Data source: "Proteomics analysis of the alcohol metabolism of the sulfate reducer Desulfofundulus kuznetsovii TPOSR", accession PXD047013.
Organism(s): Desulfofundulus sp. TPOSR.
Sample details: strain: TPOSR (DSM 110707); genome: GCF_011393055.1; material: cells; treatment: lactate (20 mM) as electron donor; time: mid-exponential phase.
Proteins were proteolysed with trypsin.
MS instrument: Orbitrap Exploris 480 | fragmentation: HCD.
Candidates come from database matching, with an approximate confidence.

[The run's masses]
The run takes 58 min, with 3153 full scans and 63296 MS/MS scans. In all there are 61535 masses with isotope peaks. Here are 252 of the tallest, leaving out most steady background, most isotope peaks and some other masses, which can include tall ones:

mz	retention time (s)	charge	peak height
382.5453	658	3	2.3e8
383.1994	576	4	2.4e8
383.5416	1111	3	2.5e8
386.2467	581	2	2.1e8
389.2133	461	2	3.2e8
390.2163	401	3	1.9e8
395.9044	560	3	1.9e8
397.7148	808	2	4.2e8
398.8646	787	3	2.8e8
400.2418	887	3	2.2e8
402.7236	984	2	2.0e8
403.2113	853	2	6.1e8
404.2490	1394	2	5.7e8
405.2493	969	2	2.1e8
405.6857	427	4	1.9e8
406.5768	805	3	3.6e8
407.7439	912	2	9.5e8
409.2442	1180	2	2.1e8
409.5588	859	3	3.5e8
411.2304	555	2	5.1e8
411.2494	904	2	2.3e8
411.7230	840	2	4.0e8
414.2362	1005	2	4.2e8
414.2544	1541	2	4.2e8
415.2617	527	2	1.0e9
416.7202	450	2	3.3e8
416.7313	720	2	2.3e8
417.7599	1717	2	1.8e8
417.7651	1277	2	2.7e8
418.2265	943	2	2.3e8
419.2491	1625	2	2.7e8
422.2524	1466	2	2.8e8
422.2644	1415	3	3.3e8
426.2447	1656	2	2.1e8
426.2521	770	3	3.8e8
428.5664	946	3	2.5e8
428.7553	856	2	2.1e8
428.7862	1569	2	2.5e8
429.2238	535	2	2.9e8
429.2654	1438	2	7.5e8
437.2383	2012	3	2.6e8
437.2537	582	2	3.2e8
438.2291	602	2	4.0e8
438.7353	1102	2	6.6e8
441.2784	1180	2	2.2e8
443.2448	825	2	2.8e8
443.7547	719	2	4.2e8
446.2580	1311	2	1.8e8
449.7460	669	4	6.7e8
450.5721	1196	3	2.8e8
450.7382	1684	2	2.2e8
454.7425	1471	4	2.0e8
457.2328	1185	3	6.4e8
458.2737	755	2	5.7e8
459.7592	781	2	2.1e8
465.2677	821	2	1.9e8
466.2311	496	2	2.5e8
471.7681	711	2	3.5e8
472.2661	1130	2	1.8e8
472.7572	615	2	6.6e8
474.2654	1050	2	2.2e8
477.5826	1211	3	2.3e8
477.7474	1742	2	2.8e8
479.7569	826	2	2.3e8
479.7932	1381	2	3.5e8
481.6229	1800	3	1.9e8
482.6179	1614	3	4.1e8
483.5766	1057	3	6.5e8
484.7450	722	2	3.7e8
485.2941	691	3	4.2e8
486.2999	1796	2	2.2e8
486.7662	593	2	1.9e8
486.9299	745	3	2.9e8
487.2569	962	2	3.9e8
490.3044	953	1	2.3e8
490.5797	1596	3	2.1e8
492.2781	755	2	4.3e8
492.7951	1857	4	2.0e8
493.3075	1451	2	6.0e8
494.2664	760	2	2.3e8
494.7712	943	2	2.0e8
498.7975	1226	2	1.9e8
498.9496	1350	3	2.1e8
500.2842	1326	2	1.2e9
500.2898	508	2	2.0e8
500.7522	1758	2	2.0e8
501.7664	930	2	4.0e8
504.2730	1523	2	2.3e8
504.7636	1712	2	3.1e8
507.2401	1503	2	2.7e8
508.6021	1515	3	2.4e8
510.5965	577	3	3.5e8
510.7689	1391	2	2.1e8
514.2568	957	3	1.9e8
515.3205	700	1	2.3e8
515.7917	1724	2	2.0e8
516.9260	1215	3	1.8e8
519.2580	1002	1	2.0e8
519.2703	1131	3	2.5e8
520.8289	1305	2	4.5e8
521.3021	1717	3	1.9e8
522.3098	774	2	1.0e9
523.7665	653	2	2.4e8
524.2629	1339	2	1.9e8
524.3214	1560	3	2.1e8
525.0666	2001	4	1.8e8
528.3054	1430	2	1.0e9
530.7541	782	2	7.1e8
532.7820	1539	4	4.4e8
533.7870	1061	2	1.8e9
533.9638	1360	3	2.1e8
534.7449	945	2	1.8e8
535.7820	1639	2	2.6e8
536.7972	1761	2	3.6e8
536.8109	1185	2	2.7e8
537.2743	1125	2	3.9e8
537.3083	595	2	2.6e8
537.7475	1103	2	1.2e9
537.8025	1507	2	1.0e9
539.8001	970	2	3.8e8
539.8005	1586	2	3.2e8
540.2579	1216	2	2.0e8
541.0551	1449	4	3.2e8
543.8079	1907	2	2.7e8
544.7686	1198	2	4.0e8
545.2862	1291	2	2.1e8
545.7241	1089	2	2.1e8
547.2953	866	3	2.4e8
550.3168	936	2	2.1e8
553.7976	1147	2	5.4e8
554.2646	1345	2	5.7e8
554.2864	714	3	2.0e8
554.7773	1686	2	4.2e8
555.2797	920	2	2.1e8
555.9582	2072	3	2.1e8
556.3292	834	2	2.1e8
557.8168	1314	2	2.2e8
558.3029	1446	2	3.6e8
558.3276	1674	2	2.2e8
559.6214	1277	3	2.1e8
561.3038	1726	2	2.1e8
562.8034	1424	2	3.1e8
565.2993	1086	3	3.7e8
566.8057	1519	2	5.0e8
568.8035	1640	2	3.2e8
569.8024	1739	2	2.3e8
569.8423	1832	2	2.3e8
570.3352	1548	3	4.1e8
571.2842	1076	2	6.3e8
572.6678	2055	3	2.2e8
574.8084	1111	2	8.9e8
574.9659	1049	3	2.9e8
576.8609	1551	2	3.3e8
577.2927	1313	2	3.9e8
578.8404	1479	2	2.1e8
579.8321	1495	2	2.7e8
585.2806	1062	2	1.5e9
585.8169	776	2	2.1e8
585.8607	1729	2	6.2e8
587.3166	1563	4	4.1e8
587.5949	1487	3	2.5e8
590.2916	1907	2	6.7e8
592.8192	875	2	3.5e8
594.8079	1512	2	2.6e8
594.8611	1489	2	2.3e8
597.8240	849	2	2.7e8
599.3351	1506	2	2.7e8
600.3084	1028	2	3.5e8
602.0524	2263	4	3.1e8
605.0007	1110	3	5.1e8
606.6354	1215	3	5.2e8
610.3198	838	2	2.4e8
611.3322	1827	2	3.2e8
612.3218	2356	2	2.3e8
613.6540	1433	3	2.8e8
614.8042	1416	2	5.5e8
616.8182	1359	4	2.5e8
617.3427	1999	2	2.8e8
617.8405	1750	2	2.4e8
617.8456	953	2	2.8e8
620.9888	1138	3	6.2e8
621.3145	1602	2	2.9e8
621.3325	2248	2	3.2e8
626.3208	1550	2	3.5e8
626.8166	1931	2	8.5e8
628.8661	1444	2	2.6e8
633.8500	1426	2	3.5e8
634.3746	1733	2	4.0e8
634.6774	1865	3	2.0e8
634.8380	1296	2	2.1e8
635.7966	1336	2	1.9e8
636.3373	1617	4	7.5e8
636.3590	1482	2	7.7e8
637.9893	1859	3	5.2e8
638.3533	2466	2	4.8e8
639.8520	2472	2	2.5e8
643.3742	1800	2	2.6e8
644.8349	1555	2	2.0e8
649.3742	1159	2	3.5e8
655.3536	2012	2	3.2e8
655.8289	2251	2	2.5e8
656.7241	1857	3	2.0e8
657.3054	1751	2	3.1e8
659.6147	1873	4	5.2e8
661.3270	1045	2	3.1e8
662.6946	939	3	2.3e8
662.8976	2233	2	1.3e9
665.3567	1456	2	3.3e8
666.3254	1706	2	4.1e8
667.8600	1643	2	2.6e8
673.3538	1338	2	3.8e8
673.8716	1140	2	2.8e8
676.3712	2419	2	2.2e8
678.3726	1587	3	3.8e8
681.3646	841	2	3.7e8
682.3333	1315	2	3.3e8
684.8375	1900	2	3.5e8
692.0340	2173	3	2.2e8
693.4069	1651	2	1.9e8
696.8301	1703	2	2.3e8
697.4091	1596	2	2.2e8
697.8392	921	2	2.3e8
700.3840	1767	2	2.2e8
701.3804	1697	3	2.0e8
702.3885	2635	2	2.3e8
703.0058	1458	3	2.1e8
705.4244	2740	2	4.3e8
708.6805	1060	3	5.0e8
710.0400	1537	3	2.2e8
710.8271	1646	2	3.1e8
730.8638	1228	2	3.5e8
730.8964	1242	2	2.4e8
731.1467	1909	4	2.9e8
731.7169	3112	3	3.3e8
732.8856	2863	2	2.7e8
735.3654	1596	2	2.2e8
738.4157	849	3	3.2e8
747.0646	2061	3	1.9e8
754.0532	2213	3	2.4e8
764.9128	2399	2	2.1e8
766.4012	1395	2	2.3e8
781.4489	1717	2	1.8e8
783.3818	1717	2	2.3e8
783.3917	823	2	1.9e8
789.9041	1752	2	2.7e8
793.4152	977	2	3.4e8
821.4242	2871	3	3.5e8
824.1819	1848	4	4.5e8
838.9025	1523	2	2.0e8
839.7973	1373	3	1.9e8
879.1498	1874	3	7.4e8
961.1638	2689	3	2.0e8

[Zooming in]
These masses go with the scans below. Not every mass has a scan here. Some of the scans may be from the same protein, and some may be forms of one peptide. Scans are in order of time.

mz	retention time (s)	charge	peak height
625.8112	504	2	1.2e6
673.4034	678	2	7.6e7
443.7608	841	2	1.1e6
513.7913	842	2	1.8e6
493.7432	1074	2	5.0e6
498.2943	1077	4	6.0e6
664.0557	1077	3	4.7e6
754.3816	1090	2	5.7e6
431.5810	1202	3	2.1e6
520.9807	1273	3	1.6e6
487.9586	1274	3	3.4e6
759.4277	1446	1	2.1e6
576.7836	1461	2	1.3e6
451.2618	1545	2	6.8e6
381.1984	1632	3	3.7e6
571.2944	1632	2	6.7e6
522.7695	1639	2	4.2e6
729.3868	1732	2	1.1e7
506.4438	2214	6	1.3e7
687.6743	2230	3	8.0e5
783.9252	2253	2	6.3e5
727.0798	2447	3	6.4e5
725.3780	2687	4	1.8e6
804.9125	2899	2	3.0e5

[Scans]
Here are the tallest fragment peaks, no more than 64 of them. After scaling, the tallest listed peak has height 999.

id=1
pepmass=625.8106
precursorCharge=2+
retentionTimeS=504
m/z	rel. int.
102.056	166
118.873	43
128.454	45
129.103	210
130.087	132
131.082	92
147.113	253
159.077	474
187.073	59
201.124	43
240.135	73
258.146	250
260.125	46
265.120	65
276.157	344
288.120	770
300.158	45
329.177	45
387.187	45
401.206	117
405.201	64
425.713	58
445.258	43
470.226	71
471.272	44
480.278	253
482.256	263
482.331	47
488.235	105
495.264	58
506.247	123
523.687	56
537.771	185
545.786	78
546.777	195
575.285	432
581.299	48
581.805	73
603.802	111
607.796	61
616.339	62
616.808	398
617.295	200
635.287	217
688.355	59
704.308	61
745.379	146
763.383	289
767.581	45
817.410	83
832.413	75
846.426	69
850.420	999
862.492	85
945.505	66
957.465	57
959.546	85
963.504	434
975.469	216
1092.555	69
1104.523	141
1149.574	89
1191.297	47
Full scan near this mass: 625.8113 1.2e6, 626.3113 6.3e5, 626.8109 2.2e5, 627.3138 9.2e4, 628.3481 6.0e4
Rank 1: TGELSKETEEK - near certain, 99%
Source protein: ATP synthase subunit alpha (atpA, A0A1M6HP06, Desulfofundulus thermosubterraneus)
Peak labels: y1 = 147.113 | y2 = 276.157 | y3 = 405.201 | y4 = 506.247 | y5 = 635.287 | y6 = 763.383 | y7 = 850.420 | y7++ = 425.713 | y8 = 963.504 | y8++ = 482.256 | y9 = 1092.555 | y9++ = 546.777 | y10 = 1149.574 | y10++ = 575.285 | b2 = 159.077 | b3 = 288.120 | b4 = 401.206 | b5 = 488.235 | b6 = 616.339 | b7 = 745.379 | b8 = 846.426 | b9 = 975.469 | b10 = 1104.523 | y1-H2O = 129.103 | y1-NH3 = 130.087 | y2-H2O = 258.146 | y3-H2O = 387.187 | y7-H2O = 832.413 | y8-H2O = 945.505 | y9-H2O++ = 537.771 | b5-H2O = 470.226 | b6-NH3++ = 300.158 | b9-H2O = 957.465 | a2 = 131.082 | a3 = 260.125 | prec-H2O++ = 616.808 | prec-NH3++ = 617.295 | internal-GE = 187.073 | internal-LS = 201.124 | imm. E = 102.056

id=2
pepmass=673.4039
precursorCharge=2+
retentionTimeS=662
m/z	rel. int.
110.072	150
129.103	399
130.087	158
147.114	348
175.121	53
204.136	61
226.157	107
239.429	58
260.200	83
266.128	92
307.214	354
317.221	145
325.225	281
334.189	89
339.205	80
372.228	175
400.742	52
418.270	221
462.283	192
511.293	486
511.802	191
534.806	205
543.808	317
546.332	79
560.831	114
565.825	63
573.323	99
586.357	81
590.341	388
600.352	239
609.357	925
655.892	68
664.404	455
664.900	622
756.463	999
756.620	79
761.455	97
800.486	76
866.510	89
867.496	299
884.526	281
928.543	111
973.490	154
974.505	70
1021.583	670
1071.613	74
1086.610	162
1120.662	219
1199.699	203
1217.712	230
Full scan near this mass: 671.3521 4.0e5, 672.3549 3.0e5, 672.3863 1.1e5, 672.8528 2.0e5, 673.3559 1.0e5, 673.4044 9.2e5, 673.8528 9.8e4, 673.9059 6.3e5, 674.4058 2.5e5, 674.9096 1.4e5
Rank 1: KPVHQPLQTGLK - near certain, 99%
Source protein: ATP synthase subunit alpha (atpA, A0A1M6HP06, Desulfofundulus thermosubterraneus)
Peak labels: y1 = 147.114 | y2 = 260.200 | y3 = 317.221 | y4 = 418.270 | y5 = 546.332 | y7 = 756.463 | y8 = 884.526 | y9 = 1021.583 | y9++ = 511.293 | y10 = 1120.662 | y10++ = 560.831 | y11 = 1217.712 | y11++ = 609.357 | b2 = 226.157 | b3 = 325.225 | b4 = 462.283 | b5 = 590.341 | b7 = 800.486 | b7++ = 400.742 | b8 = 928.543 | b10 = 1086.610 | b10++ = 543.808 | b11 = 1199.699 | b11++ = 600.352 | y1-H2O = 129.103 | y1-NH3 = 130.087 | y8-H2O = 866.510 | y8-NH3 = 867.496 | b3-H2O = 307.214 | b5-NH3 = 573.323 | b10-H2O++ = 534.806 | prec-H2O++ = 664.404 | prec-NH3++ = 664.900 | internal-HQ = 266.128 | internal-PVH = 334.189 | internal-QPL = 339.205 | imm. H = 110.072

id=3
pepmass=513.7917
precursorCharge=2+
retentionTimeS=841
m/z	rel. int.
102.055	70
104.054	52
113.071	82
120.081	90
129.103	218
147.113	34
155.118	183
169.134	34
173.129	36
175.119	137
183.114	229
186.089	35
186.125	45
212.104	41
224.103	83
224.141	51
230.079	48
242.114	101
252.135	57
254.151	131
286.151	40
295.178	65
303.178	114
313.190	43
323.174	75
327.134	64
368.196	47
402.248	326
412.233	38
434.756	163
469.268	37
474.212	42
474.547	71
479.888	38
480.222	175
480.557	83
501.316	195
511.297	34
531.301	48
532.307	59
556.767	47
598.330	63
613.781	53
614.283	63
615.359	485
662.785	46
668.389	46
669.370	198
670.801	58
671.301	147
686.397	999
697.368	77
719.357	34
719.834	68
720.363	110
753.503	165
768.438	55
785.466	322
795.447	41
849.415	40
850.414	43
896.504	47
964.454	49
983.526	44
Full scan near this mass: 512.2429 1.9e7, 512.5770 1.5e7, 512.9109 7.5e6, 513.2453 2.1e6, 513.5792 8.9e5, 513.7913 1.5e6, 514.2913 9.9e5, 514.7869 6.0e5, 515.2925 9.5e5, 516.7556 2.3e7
Rank 1: AST[-18.0106]VANVVQR - toss-up, 50% or AS[-18.0106]TVANVVQR - toss-up, 40%
The site of the modification is ambiguous.
Source protein: ATP synthase subunit alpha (atpA, A0A1M6HP06, Desulfofundulus thermosubterraneus)
Peak labels for the leading candidate: y1 = 175.119 | y2 = 303.178 | y3 = 402.248 | y4 = 501.316 | y5 = 615.359 | y6 = 686.397 | y7 = 785.466 | y8++ = 434.756 | b3 = 242.114 | y2-NH3 = 286.151 | y5-NH3 = 598.330 | y6-NH3 = 669.370 | y7-NH3 = 768.438 | y9-H2O++ = 469.268 | b3-H2O = 224.103 | b4-H2O = 323.174 | internal-T[-18.0106]V-CO = 155.118 | internal-T[-18.0106]V = 183.114 | internal-AN = 186.089 | internal-T[-18.0106]VA = 254.151 | internal-NVV = 313.190 | internal-T[-18.0106]VAN = 368.196

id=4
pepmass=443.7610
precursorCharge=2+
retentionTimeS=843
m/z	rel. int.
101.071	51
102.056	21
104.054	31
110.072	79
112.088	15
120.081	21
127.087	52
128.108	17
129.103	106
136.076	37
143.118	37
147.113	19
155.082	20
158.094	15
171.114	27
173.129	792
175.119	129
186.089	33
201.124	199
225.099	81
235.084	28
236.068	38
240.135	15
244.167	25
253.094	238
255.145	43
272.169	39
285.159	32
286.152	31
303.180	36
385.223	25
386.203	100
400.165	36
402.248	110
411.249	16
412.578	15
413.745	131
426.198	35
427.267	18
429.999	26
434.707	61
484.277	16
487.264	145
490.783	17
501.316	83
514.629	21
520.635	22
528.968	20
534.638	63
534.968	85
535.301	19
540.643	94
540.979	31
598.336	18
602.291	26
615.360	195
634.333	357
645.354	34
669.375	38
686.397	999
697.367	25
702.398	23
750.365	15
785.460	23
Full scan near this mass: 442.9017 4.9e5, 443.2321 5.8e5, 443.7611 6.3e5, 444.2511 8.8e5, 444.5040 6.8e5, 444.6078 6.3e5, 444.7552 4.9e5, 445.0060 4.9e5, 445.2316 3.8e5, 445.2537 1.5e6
Rank 1: TVANVVQR - near certain, 99%
Source protein: ATP synthase subunit alpha (atpA, A0A1M6HP06, Desulfofundulus thermosubterraneus)
Peak labels: y1 = 175.119 | y2 = 303.180 | y3 = 402.248 | y4 = 501.316 | y5 = 615.360 | y6 = 686.397 | y7 = 785.460 | b2 = 201.124 | b4 = 386.203 | y1-NH3 = 158.094 | y2-NH3 = 286.152 | y3-NH3 = 385.223 | y5-NH3 = 598.336 | y6-NH3 = 669.375 | a2 = 173.129 | a3 = 244.167 | internal-VA-CO = 143.118 | internal-VA = 171.114 | internal-AN = 186.089 | internal-VAN = 285.159 | imm. Q = 101.071 | imm. R-NH3 = 112.088

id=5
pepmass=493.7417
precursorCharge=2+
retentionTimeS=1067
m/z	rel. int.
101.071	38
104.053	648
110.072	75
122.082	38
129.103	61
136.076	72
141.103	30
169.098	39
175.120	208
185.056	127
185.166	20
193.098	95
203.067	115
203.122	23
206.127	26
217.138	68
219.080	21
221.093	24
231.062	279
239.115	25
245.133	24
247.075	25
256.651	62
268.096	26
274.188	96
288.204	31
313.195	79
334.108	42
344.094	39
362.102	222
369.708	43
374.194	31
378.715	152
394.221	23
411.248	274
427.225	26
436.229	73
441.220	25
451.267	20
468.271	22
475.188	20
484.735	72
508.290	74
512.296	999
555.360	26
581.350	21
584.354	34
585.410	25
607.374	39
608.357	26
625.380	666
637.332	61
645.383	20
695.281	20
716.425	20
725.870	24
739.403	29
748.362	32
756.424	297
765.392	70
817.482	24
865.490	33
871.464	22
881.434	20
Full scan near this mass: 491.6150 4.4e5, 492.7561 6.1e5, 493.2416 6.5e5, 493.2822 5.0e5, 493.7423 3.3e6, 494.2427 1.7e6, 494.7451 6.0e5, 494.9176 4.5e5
Rank 1: DDMLTHVR - near certain, 99%
Source protein: N-methylhydantoinase A/oxoprolinase/acetone carboxylase, beta subunit (SAMN02745219_00450, A0A1M6BMS4, Desulfofundulus thermosubterraneus)
Peak labels: y1 = 175.120 | y2 = 274.188 | y3 = 411.248 | y4 = 512.296 | y4++ = 256.651 | y5 = 625.380 | y5++ = 313.195 | y6 = 756.424 | y6++ = 378.715 | y7++ = 436.229 | b2 = 231.062 | b3 = 362.102 | b4 = 475.188 | y3-NH3 = 394.221 | y5-H2O = 607.374 | y5-NH3 = 608.357 | y6-H2O++ = 369.708 | y7-H2O++ = 427.225 | b3-H2O = 344.094 | b6-H2O = 695.281 | a2 = 203.067 | a3 = 334.108 | prec-H2O++ = 484.735 | internal-ML-CO = 217.138 | internal-DM-CO = 219.080 | internal-TH = 239.115 | internal-ML = 245.133 | internal-DM = 247.075 | internal-LTHV = 451.267 | imm. M = 104.053 | imm. H = 110.072

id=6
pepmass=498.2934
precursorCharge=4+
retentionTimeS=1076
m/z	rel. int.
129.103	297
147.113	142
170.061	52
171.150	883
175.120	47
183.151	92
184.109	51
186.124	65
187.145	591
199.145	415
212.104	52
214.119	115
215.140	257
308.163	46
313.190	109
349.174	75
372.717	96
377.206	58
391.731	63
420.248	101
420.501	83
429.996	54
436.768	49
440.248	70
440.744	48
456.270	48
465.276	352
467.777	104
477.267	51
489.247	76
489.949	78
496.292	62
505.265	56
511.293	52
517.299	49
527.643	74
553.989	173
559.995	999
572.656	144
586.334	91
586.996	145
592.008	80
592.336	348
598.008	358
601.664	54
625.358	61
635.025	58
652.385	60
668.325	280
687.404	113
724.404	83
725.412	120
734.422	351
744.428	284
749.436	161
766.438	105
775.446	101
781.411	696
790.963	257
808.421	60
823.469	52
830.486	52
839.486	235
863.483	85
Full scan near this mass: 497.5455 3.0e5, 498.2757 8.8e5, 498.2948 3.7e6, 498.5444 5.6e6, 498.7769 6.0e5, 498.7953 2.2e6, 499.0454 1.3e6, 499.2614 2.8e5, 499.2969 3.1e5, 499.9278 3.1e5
Rank 1: VVNPLGRPLDGKGPIKSDK - near certain, 99%
Source protein: ATP synthase subunit alpha (atpA, A0A1M6HP06, Desulfofundulus thermosubterraneus)
Peak labels: y1 = 147.113 | y3 = 349.174 | y4 = 477.267 | y6 = 687.404 | y7 = 744.428 | y7++ = 372.717 | y8++ = 436.768 | y9++ = 465.276 | y14++ = 734.422 | y14+++ = 489.949 | y15++ = 790.963 | y15+++ = 527.643 | y16++ = 839.486 | y16+++ = 559.995 | y16++++ = 420.248 | y17+++ = 598.008 | b2 = 199.145 | b3 = 313.190 | b13++ = 652.385 | y1-H2O = 129.103 | y9-H2O++ = 456.270 | y14-H2O++ = 725.412 | y16-H2O++ = 830.486 | a2 = 171.150 | internal-NP-CO = 184.109 | internal-GK = 186.124 | internal-NP = 212.104 | internal-VN = 214.119 | internal-PLDGK = 511.293 | y16++++ isotope = 420.501

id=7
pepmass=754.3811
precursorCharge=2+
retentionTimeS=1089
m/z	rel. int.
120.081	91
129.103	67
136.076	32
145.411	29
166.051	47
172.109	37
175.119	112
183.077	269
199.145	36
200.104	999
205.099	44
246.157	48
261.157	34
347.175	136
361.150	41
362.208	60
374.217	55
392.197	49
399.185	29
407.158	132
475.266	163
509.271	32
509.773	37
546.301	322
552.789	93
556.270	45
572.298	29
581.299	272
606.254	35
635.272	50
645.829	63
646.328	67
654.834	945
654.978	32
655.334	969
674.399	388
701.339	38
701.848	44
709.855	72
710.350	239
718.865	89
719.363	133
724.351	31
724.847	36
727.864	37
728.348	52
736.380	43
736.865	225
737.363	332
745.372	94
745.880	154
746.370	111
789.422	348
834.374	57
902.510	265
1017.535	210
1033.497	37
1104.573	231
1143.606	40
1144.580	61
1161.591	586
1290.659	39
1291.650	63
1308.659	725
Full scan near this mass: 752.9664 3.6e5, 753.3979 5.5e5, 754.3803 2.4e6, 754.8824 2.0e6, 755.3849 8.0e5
Rank 1: AQFGSDLDKATQAR - near certain, 99%
Source protein: ATP synthase subunit alpha (atpA, A0A1M6HP06, Desulfofundulus thermosubterraneus)
Peak labels: y1 = 175.119 | y2 = 246.157 | y3 = 374.217 | y4 = 475.266 | y5 = 546.301 | y6 = 674.399 | y7 = 789.422 | y8 = 902.510 | y9 = 1017.535 | y9++ = 509.271 | y10 = 1104.573 | y10++ = 552.789 | y11 = 1161.591 | y11++ = 581.299 | y12 = 1308.659 | y12++ = 654.834 | y13++ = 718.865 | b2 = 200.104 | b3 = 347.175 | b6 = 606.254 | b8 = 834.374 | b10 = 1033.497 | y11-H2O++ = 572.298 | y12-H2O = 1290.659 | y12-H2O++ = 645.829 | y13-H2O++ = 709.855 | y13-NH3++ = 710.350 | b2-NH3 = 183.077 | a2 = 172.109 | prec-H2O++ = 745.372 | internal-FG = 205.099 | internal-FGSD = 407.158 | imm. F = 120.081 | y9++ isotope = 509.773 | y12-H2O++ isotope = 646.328 | y12++ isotope = 655.334 | y13++ isotope = 719.363

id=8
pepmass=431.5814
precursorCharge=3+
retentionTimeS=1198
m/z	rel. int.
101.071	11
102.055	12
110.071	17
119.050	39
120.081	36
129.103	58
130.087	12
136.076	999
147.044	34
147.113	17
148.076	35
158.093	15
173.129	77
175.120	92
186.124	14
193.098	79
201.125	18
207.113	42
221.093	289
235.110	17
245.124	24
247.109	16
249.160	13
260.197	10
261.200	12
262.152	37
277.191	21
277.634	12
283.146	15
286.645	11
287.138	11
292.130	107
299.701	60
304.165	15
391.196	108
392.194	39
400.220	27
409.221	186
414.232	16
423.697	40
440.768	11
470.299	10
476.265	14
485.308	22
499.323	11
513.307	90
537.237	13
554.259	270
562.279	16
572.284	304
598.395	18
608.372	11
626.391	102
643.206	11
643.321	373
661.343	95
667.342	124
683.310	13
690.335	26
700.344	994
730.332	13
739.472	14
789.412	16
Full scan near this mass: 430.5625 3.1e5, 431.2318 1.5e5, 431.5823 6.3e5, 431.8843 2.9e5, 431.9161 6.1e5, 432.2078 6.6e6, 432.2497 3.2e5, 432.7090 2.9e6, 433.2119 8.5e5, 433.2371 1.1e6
Rank 1: VGKDIIIYSER - near certain, 98%
Source protein: N-methylhydantoinase A/oxoprolinase/acetone carboxylase, beta subunit (SAMN02745219_00450, A0A1M6BMS4, Desulfofundulus thermosubterraneus)
Peak labels: y1 = 175.120 | y2 = 304.165 | y3 = 391.196 | y4 = 554.259 | y4++ = 277.634 | y5 = 667.342 | b4 = 400.220 | b5 = 513.307 | b6 = 626.391 | b7 = 739.472 | y1-NH3 = 158.093 | y2-NH3 = 287.138 | y4-NH3 = 537.237 | b6-H2O = 608.372 | a2 = 129.103 | a5 = 485.308 | a6 = 598.395 | internal-KDII = 470.299 | imm. E = 102.055 | imm. Y = 136.076
Likely interfering peptide: YGAYFSR (2+, m/z 432.21): b2 = 221.093 | y2 = 262.152 | b3 = 292.130 | y3 = 409.221 | y4 = 572.284 | y5 = 643.321 | y6 = 700.344

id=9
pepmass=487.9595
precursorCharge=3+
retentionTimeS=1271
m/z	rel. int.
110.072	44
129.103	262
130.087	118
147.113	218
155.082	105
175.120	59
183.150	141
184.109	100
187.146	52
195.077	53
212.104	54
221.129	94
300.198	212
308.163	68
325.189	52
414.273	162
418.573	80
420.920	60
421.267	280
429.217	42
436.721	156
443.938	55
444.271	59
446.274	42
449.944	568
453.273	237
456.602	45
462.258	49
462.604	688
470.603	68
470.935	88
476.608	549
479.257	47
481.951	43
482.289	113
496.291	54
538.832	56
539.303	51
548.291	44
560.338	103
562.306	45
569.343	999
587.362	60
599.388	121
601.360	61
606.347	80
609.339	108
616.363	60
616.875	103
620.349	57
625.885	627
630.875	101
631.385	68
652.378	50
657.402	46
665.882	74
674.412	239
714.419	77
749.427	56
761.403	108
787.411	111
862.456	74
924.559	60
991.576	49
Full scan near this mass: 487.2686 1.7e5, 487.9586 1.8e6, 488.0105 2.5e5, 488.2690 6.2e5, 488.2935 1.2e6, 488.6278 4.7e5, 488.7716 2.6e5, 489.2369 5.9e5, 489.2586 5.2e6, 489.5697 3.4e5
Rank 1: NPLGRPLDGKGPIK - near certain, 99%
Source protein: ATP synthase subunit alpha (atpA, A0A1M6HP06, Desulfofundulus thermosubterraneus)
Peak labels: y1 = 147.113 | y4 = 414.273 | y6 = 599.388 | y6++ = 300.198 | y7 = 714.419 | y9 = 924.559 | y11++ = 569.343 | y12++ = 625.885 | y13++ = 674.412 | y13+++ = 449.944 | b2 = 212.104 | b3 = 325.189 | y1-H2O = 129.103 | y1-NH3 = 130.087 | y11-H2O++ = 560.338 | y12-H2O++ = 616.875 | b2-NH3 = 195.077 | b3-NH3 = 308.163 | a2 = 184.109 | prec-H2O+++ = 481.951

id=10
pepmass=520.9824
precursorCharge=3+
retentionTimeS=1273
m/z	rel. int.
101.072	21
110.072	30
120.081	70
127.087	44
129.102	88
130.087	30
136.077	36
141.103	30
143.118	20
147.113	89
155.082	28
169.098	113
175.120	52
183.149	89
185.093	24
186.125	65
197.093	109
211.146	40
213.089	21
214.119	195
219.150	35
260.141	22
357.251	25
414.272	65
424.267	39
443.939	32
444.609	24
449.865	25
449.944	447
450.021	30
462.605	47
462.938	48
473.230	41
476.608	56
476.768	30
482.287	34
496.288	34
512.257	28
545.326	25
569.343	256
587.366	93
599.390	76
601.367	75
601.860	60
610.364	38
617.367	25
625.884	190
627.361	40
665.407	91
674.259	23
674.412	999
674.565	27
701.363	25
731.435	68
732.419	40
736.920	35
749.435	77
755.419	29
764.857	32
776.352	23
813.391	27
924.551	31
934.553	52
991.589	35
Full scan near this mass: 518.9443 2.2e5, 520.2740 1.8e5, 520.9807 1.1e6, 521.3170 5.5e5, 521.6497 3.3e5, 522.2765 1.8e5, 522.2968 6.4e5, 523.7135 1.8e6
Against scan 9, the neutral mass is about 99.07 Da heavier. The two peak together, so the shorter may have broken off the longer in the ion source. Recurring here: scan 9's y1, y4, y6, y9, y11++, y12++, y13++ and y13+++.
Rank 1: VNPLGRPLDGKGPIK - near certain, 99%
Source protein: ATP synthase subunit alpha (atpA, A0A1M6HP06, Desulfofundulus thermosubterraneus)
Peak labels: y1 = 147.113 | y3 = 357.251 | y4 = 414.272 | y6 = 599.390 | y9 = 924.551 | y11++ = 569.343 | y12++ = 625.884 | y13++ = 674.412 | y13+++ = 449.944 | y14++ = 731.435 | b2 = 214.119 | y1-H2O = 129.102 | y1-NH3 = 130.087 | y12-NH3++ = 617.367 | y13-H2O++ = 665.407 | b2-NH3 = 197.093 | a2 = 186.125 | internal-GP-CO = 127.087 | internal-GP = 155.082 | internal-PL-CO = 183.149 | internal-PL = 211.146 | internal-PLGR = 424.267

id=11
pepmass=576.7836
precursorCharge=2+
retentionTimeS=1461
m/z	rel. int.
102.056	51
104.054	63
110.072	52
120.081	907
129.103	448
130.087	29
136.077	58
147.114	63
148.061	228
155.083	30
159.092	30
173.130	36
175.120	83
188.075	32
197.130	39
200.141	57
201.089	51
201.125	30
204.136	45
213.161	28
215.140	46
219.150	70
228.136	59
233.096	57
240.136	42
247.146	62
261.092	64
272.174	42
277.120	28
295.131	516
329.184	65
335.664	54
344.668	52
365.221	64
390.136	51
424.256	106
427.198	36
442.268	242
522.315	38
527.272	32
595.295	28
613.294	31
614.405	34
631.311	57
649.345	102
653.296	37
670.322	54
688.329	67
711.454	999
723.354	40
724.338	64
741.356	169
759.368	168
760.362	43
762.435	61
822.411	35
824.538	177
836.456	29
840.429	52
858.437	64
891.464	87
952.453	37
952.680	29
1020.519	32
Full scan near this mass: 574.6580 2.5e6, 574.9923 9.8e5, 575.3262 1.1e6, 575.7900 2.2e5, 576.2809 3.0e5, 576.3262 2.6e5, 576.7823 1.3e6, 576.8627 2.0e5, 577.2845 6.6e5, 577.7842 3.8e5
Rank 1: QVSSAGTGAVFE - near certain, 99%
Source protein: Dihydroxy-acid dehydratase (ilvD, A0A1M6E5L9, Desulfofundulus thermosubterraneus)
Peak labels: y1 = 148.061 | y2 = 295.131 | b2 = 228.136 | b7 = 631.311 | b8 = 688.329 | b9 = 759.368 | b10 = 858.437 | y2-H2O = 277.120 | b7-H2O = 613.294 | b8-H2O = 670.322 | b9-H2O = 741.356 | b10-H2O = 840.429 | a2 = 200.141 | internal-TGAV = 329.184 | imm. E = 102.056 | imm. F = 120.081

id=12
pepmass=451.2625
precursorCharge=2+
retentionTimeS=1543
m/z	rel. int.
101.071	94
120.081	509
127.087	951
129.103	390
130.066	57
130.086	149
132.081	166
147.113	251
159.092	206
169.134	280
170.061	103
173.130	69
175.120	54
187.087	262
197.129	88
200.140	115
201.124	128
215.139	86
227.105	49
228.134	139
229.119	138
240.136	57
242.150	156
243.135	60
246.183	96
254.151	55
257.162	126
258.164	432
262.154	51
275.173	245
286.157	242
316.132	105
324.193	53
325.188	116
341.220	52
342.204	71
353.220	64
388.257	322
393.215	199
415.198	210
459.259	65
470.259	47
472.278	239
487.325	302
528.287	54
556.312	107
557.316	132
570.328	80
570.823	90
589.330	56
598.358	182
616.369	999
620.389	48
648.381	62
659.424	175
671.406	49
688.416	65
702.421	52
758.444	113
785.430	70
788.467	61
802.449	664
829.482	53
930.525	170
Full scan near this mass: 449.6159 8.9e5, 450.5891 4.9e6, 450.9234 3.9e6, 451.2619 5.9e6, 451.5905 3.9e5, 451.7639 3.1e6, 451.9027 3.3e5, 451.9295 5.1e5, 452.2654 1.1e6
Rank 1: VWEVLQK - near certain, 99%
Source protein: N-methylhydantoinase A/oxoprolinase/acetone carboxylase, beta subunit (SAMN02745219_00450, A0A1M6BMS4, Desulfofundulus thermosubterraneus)
Peak labels: y1 = 147.113 | y2 = 275.173 | y3 = 388.257 | y4 = 487.325 | y5 = 616.369 | y6 = 802.449 | b2 = 286.157 | b3 = 415.198 | y1-H2O = 129.103 | y1-NH3 = 130.086 | y2-H2O = 257.162 | y5-H2O = 598.358 | y6-NH3++ = 393.215 | a2 = 258.164 | internal-EV-CO = 201.124 | internal-EV = 229.119 | internal-LQ = 242.150 | internal-WE = 316.132 | internal-EVL-H2O = 324.193 | internal-VLQ = 341.220 | internal-EVL = 342.204 | internal-WEVL = 528.287 | imm. Q = 101.071 | imm. W = 159.092

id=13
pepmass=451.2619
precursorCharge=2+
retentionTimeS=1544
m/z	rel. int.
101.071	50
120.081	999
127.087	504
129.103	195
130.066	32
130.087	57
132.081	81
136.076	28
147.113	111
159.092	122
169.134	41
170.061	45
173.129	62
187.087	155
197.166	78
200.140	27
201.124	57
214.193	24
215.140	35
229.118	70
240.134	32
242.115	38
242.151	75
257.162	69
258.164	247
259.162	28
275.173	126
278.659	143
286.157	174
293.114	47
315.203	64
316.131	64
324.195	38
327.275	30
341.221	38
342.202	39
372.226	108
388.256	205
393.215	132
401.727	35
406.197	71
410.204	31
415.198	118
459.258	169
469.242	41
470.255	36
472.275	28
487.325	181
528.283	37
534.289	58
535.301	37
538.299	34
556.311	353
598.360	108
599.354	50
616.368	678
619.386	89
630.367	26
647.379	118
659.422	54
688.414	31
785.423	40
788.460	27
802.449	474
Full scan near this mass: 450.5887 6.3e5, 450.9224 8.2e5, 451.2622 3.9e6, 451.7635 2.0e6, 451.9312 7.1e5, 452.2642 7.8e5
Same precursor as scan 12 and at about the same time. The peaks in common include that scan's b2, b3, y1, y2, y3, y4, y5 and y6.
Rank 1: VWEVLQK - near certain, 99%
Source protein: N-methylhydantoinase A/oxoprolinase/acetone carboxylase, beta subunit (SAMN02745219_00450, A0A1M6BMS4, Desulfofundulus thermosubterraneus)
Peak labels: y1 = 147.113 | y2 = 275.173 | y3 = 388.256 | y4 = 487.325 | y5 = 616.368 | y6 = 802.449 | y6++ = 401.727 | b2 = 286.157 | b3 = 415.198 | y1-H2O = 129.103 | y1-NH3 = 130.087 | y2-H2O = 257.162 | y5-H2O = 598.360 | y6-NH3 = 785.423 | y6-NH3++ = 393.215 | a2 = 258.164 | internal-EVL-H2O = 324.195 | internal-VLQ = 341.221 | internal-EVL = 342.202 | internal-WEVL = 528.283 | imm. Q = 101.071 | imm. W = 159.092
Likely interfering peptide: KIYELFPSGPAK (3+, m/z 450.59): y3 = 315.203 | y4 = 372.226 | y5 = 459.258 | y6 = 556.311 | b5 = 647.379

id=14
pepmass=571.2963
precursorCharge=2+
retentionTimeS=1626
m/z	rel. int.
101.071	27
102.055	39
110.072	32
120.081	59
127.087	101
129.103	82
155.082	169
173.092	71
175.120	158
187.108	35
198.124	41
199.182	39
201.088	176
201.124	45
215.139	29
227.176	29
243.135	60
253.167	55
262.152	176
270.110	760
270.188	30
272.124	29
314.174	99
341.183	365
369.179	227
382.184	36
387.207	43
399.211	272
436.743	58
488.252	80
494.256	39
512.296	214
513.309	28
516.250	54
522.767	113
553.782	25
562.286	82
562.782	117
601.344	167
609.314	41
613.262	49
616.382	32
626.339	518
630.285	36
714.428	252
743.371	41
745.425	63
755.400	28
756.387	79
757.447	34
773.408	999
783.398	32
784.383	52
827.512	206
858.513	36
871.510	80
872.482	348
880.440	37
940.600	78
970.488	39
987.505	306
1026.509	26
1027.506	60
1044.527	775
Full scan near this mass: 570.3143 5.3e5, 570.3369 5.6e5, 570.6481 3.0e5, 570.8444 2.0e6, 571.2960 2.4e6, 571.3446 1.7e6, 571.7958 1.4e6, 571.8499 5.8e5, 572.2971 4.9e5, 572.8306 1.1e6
Rank 1: PGDVFNLHSR - near certain, 99%
Source protein: ATP synthase subunit alpha (atpA, A0A1M6HP06, Desulfofundulus thermosubterraneus)
Peak labels: y1 = 175.120 | y2 = 262.152 | y3 = 399.211 | y4 = 512.296 | y5 = 626.339 | y6 = 773.408 | y6++ = 387.207 | y7 = 872.482 | y7++ = 436.743 | y8 = 987.505 | y8++ = 494.256 | y9 = 1044.527 | y9++ = 522.767 | b2 = 155.082 | b3 = 270.110 | b4 = 369.179 | b5 = 516.250 | b6 = 630.285 | b7 = 743.371 | b8 = 880.440 | y3-NH3 = 382.184 | y5-NH3 = 609.314 | y6-H2O = 755.400 | y6-NH3 = 756.387 | y8-NH3 = 970.488 | y9-H2O = 1026.509 | y9-NH3 = 1027.506 | b6-NH3 = 613.262 | a2 = 127.087 | a4 = 341.183 | a5 = 488.252 | prec-H2O++ = 562.286 | prec-NH3++ = 562.782 | internal-GDV = 272.124 | imm. H = 110.072 | imm. F = 120.081

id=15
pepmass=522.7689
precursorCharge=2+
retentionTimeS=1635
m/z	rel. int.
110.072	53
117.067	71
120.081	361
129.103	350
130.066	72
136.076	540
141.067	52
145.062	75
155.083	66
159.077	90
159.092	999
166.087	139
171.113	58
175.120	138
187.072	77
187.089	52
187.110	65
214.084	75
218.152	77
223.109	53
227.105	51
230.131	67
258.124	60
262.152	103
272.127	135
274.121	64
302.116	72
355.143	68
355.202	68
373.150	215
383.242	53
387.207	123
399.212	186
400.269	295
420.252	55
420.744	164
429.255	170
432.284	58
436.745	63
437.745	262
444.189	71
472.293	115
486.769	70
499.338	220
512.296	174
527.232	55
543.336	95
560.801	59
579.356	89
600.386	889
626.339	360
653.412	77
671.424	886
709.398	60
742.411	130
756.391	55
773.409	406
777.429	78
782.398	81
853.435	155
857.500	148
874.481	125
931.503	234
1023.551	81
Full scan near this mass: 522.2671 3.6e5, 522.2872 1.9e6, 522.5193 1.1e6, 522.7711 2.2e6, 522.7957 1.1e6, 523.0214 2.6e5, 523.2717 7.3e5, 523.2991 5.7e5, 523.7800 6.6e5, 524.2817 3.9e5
Against scan 14, this peptide measures about 97.05 Da lighter. Recurring here: that scan's y1, y2, y3, y4, y5, y6, y6++ and y7++. Shifted by that mass: that scan's b4 to 272.127 (b3 here).
Rank 1: GDVFNLHSR - near certain, 99%
Source protein: ATP synthase subunit alpha (atpA, A0A1M6HP06, Desulfofundulus thermosubterraneus)
Peak labels: y1 = 175.120 | y2 = 262.152 | y3 = 399.212 | y4 = 512.296 | y5 = 626.339 | y6 = 773.409 | y6++ = 387.207 | y7++ = 436.745 | b3 = 272.127 | a2 = 145.062 | imm. H = 110.072 | imm. F = 120.081

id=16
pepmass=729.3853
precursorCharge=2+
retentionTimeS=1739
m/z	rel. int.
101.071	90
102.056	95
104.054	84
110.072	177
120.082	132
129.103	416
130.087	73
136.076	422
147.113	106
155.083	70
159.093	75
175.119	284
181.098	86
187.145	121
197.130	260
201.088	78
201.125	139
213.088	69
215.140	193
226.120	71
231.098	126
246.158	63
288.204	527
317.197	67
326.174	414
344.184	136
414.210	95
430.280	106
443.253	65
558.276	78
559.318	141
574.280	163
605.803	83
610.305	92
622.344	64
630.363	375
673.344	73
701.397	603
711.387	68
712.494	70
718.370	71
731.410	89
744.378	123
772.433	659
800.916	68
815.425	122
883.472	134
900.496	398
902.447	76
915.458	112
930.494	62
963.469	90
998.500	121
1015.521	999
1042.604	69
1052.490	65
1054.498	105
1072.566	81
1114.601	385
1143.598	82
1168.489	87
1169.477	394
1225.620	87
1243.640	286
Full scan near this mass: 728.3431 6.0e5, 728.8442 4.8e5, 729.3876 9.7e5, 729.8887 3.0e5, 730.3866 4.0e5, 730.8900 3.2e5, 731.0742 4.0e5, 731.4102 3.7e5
Rank 1: LTEVDQAAAELAAR - near certain, 99%
Source protein: N-methylhydantoinase A/oxoprolinase/acetone carboxylase, beta subunit (SAMN02745219_00450, A0A1M6BMS4, Desulfofundulus thermosubterraneus)
Peak labels: y1 = 175.119 | y2 = 246.158 | y3 = 317.197 | y4 = 430.280 | y5 = 559.318 | y6 = 630.363 | y7 = 701.397 | y8 = 772.433 | y9 = 900.496 | y10 = 1015.521 | y11 = 1114.601 | y12 = 1243.640 | b2 = 215.140 | b3 = 344.184 | b4 = 443.253 | b5 = 558.276 | y9-NH3 = 883.472 | y10-NH3 = 998.500 | y12-H2O = 1225.620 | b2-H2O = 197.130 | b3-H2O = 326.174 | a2 = 187.145 | internal-AE = 201.088 | internal-TE-H2O = 213.088 | internal-TE = 231.098 | imm. Q = 101.071 | imm. E = 102.056

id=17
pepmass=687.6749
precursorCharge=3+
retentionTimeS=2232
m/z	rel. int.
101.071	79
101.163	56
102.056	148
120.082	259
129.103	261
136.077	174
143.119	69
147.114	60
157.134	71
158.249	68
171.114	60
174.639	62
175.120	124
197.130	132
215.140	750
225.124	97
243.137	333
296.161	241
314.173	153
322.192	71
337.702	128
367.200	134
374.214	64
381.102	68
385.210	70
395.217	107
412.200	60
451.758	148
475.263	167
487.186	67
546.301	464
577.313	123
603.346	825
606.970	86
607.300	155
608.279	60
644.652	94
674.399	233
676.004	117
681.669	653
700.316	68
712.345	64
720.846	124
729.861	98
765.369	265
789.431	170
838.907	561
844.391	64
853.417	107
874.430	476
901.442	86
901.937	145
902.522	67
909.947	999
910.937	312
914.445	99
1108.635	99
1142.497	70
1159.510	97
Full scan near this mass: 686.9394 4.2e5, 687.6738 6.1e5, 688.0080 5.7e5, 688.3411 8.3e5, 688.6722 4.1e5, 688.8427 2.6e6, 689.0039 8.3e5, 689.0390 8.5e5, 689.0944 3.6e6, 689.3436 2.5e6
Against scan 7, this peptide measures about 553.26 Da heavier. The peaks in common include that scan's y1, y3, y4, y5, y6, y7 and y8. Moved by the same mass: scan 7's b6 to 1159.510 (b11 here).
Rank 1: ELAAFAQFGSDLDKATQAR with a sodium ion in place of a proton (+21.982 Da); the site is not settled - very likely, 90%
Source protein: ATP synthase subunit alpha (atpA, A0A1M6HP06, Desulfofundulus thermosubterraneus)
Peak labels: y1 = 175.120 | y3 = 374.214 | y4 = 475.263 | y5 = 546.301 | y6 = 674.399 | y6++ = 337.702 | y7 = 789.431 | y7++ = 395.217 | y8 = 902.522 | y8++ = 451.758 | y13++ = 729.861 | y14++ = 765.369 | y15++ = 838.907 | y16++ = 874.430 | y17++ = 909.947 | y17+++ = 606.970 | b2 = 243.137 | b3 = 314.173 | b4 = 385.210 | b11 = 1159.510 | y13-H2O++ = 720.846 | y17-NH3++ = 901.442 | b2-H2O = 225.124 | b3-H2O = 296.161 | b4-H2O = 367.200 | b11-NH3 = 1142.497 | a1 = 102.056 | a2 = 215.140 | prec-H2O+++ = 681.669 | imm. Q = 101.071 | imm. F = 120.082 | y17+++ isotope = 607.300 | y17-NH3++ isotope = 901.937

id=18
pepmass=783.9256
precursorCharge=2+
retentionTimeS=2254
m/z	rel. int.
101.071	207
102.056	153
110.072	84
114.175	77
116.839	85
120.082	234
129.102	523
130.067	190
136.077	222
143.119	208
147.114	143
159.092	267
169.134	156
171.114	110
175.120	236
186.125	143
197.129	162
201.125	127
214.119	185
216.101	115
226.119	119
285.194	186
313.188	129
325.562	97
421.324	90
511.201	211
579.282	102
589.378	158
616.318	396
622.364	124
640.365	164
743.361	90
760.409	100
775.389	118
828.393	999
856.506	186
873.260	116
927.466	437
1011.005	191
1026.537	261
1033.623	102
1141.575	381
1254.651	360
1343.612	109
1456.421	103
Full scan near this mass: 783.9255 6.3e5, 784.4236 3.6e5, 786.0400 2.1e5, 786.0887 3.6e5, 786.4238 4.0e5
Rank 1: GVGVLDVVPDSPAWR - very likely, 90%
Source protein: PDZ domain-containing protein (SAMN02745219_00571, A0A1M6C310, Desulfofundulus thermosubterraneus)
Peak labels: y1 = 175.120 | y5 = 616.318 | y7 = 828.393 | y8 = 927.466 | y9 = 1026.537 | y10 = 1141.575 | y11 = 1254.651 | b3 = 214.119 | b4 = 313.188 | b7 = 640.365 | b7-H2O = 622.364 | a2 = 129.102 | a3 = 186.125 | a4 = 285.194 | prec-NH3++ = 775.389 | internal-VP-CO = 169.134 | internal-VP = 197.129 | imm. W = 159.092

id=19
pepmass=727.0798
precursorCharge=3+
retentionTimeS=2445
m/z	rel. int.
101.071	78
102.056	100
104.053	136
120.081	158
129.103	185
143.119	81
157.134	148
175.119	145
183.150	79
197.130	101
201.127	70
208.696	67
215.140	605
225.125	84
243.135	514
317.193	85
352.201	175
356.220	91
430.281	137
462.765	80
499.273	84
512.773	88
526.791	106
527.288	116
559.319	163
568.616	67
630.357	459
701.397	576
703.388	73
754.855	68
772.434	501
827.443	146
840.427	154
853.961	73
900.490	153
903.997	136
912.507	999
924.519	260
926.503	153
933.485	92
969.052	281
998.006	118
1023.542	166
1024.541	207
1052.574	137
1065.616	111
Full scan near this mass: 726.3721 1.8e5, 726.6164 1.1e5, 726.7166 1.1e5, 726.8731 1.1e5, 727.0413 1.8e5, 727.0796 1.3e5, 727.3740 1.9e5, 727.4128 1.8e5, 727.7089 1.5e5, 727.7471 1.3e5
Compared with scan 16, this peptide measures about 721.46 Da heavier. The peaks in common include scan 16's y1, y3, y4, y5, y6, y7, y8 and y9.
Rank 1: EIIPLRLTEVDQAAAELAAR - near certain, 99%
Source protein: N-methylhydantoinase A/oxoprolinase/acetone carboxylase, beta subunit (SAMN02745219_00450, A0A1M6BMS4, Desulfofundulus thermosubterraneus)
Peak labels: y1 = 175.119 | y3 = 317.193 | y4 = 430.281 | y5 = 559.319 | y6 = 630.357 | y7 = 701.397 | y8 = 772.434 | y9 = 900.490 | y17++ = 912.507 | y18++ = 969.052 | b2 = 243.135 | b3 = 356.220 | y17-NH3++ = 903.997 | b2-H2O = 225.125 | a1 = 102.056 | a2 = 215.140 | imm. Q = 101.071

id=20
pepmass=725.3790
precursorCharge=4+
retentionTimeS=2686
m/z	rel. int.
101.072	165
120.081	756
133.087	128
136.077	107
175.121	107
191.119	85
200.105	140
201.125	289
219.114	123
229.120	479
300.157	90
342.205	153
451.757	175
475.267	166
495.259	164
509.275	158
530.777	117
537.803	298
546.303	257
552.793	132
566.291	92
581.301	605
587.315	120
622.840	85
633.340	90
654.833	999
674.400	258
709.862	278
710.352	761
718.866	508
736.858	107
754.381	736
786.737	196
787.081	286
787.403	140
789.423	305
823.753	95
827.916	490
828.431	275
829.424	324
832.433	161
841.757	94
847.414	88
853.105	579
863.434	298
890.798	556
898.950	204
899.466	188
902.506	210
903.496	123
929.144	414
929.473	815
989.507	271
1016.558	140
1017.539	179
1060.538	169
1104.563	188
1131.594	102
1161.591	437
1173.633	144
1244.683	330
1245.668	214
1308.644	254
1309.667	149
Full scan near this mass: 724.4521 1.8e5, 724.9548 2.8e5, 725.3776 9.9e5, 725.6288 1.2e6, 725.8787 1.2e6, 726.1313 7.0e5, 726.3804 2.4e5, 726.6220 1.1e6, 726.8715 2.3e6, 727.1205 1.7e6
Against scan 7, the neutral mass is about 1390.74 Da heavier. Shared peaks include that scan's y9++, y10, y10++, y11, y11++, y12, y12++ and y13++.
Rank 1: LDLAQYRELAAFAQFGSDLDKATQAR - near certain, 99%
Source protein: ATP synthase subunit alpha (atpA, A0A1M6HP06, Desulfofundulus thermosubterraneus)
Peak labels: y1 = 175.121 | y4 = 475.267 | y5 = 546.303 | y6 = 674.400 | y7 = 789.423 | y8 = 902.506 | y8++ = 451.757 | y9 = 1017.539 | y9++ = 509.275 | y10 = 1104.563 | y10++ = 552.793 | y11 = 1161.591 | y11++ = 581.301 | y12 = 1308.644 | y12++ = 654.833 | y13++ = 718.866 | y14++ = 754.381 | y15++ = 827.916 | y16++ = 863.434 | y17++ = 898.950 | y21+++ = 786.737 | y22+++ = 829.424 | y23+++ = 853.105 | y24+++ = 890.798 | y25+++ = 929.144 | b2 = 229.120 | b3 = 342.205 | b8 = 989.507 | b8++ = 495.259 | b10 = 1173.633 | b10++ = 587.315 | b11 = 1244.683 | b11++ = 622.840 | y13-H2O++ = 709.862 | y13-NH3++ = 710.352 | b14-NH3++ = 787.403 | a2 = 201.125 | internal-AF-CO = 191.119 | internal-AQ = 200.105 | internal-AF = 219.114 | internal-DLA = 300.157 | imm. Q = 101.072 | imm. F = 120.081 | imm. Y = 136.077 | y25+++ isotope = 929.473

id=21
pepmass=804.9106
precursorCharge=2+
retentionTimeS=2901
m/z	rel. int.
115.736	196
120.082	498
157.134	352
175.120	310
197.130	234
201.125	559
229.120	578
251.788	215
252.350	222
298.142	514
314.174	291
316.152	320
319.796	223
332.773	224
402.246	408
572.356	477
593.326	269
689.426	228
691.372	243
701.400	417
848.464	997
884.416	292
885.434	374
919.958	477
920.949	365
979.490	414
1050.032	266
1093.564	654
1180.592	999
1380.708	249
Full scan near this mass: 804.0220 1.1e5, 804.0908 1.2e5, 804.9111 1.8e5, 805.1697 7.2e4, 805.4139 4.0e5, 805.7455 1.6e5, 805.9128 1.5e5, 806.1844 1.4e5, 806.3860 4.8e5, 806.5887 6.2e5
Rank 1: DLSLSNMFEAVGAVR - near certain, 99%
Source protein: Dihydroxy-acid dehydratase (ilvD, A0A1M6E5L9, Desulfofundulus thermosubterraneus)
Peak labels: y1 = 175.120 | y4 = 402.246 | y6 = 572.356 | y7 = 701.400 | y8 = 848.464 | y9 = 979.490 | y10 = 1093.564 | y11 = 1180.592 | y13 = 1380.708 | b2 = 229.120 | b3 = 316.152 | b3-H2O = 298.142 | a2 = 201.125 | imm. F = 120.082

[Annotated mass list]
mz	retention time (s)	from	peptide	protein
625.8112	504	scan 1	TGELSKETEEK	atpA
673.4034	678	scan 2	KPVHQPLQTGLK	atpA
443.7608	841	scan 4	TVANVVQR	atpA
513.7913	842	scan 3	AST[-18.0106]VANVVQR (site uncertain)	atpA
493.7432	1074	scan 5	DDMLTHVR	N-methylhydantoinase A/oxoprolinase/acetone carboxylase, beta subunit (A0A1M6BMS4)
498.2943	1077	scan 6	VVNPLGRPLDGKGPIKSDK	atpA
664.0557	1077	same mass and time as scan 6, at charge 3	VVNPLGRPLDGKGPIKSDK	atpA
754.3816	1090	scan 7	AQFGSDLDKATQAR	atpA
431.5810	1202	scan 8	VGKDIIIYSER	N-methylhydantoinase A/oxoprolinase/acetone carboxylase, beta subunit (A0A1M6BMS4)
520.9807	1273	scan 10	VNPLGRPLDGKGPIK	atpA
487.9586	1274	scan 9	NPLGRPLDGKGPIK	atpA
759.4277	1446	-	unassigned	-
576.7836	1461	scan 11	QVSSAGTGAVFE	ilvD
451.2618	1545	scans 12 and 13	VWEVLQK	N-methylhydantoinase A/oxoprolinase/acetone carboxylase, beta subunit (A0A1M6BMS4)
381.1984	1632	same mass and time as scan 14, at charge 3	PGDVFNLHSR	atpA
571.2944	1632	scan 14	PGDVFNLHSR	atpA
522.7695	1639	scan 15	GDVFNLHSR	atpA
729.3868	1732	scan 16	LTEVDQAAAELAAR	N-methylhydantoinase A/oxoprolinase/acetone carboxylase, beta subunit (A0A1M6BMS4)
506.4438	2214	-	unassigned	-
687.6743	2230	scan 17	ELAAFAQFGSDLDKATQAR and a sodium ion in place of a proton (+21.982 Da), position not fixed by the fragments	atpA
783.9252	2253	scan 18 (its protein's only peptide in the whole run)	GVGVLDVVPDSPAWR	PDZ domain-containing protein (A0A1M6C310) (rests on one peptide)
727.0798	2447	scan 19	EIIPLRLTEVDQAAAELAAR	N-methylhydantoinase A/oxoprolinase/acetone carboxylase, beta subunit (A0A1M6BMS4)
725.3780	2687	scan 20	LDLAQYRELAAFAQFGSDLDKATQAR	atpA
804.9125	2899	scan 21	DLSLSNMFEAVGAVR	ilvD

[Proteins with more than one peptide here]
- Scans 1, 2, 3, 4, 6, 7, 9, 10, 14, 15, 17 and 20: 12 peptides of ATP synthase subunit alpha (atpA, A0A1M6HP06, Desulfofundulus thermosubterraneus). These scans cover residues 111-129, 144-155, 206-215, 291-300, 388-413 and 482-492 of its 509 residues.
- Scans 5, 8, 12, 13, 16 and 19: 5 peptides of N-methylhydantoinase A/oxoprolinase/acetone carboxylase, beta subunit (SAMN02745219_00450, A0A1M6BMS4, Desulfofundulus thermosubterraneus). These scans cover residues 110-129, 287-294, 312-322 and 403-409 of its 560 residues.
- Scans 11 and 21: 2 peptides of Dihydroxy-acid dehydratase (ilvD, A0A1M6E5L9, Desulfofundulus thermosubterraneus). These scans cover residues 154-168 and 541-552 of its 552 residues.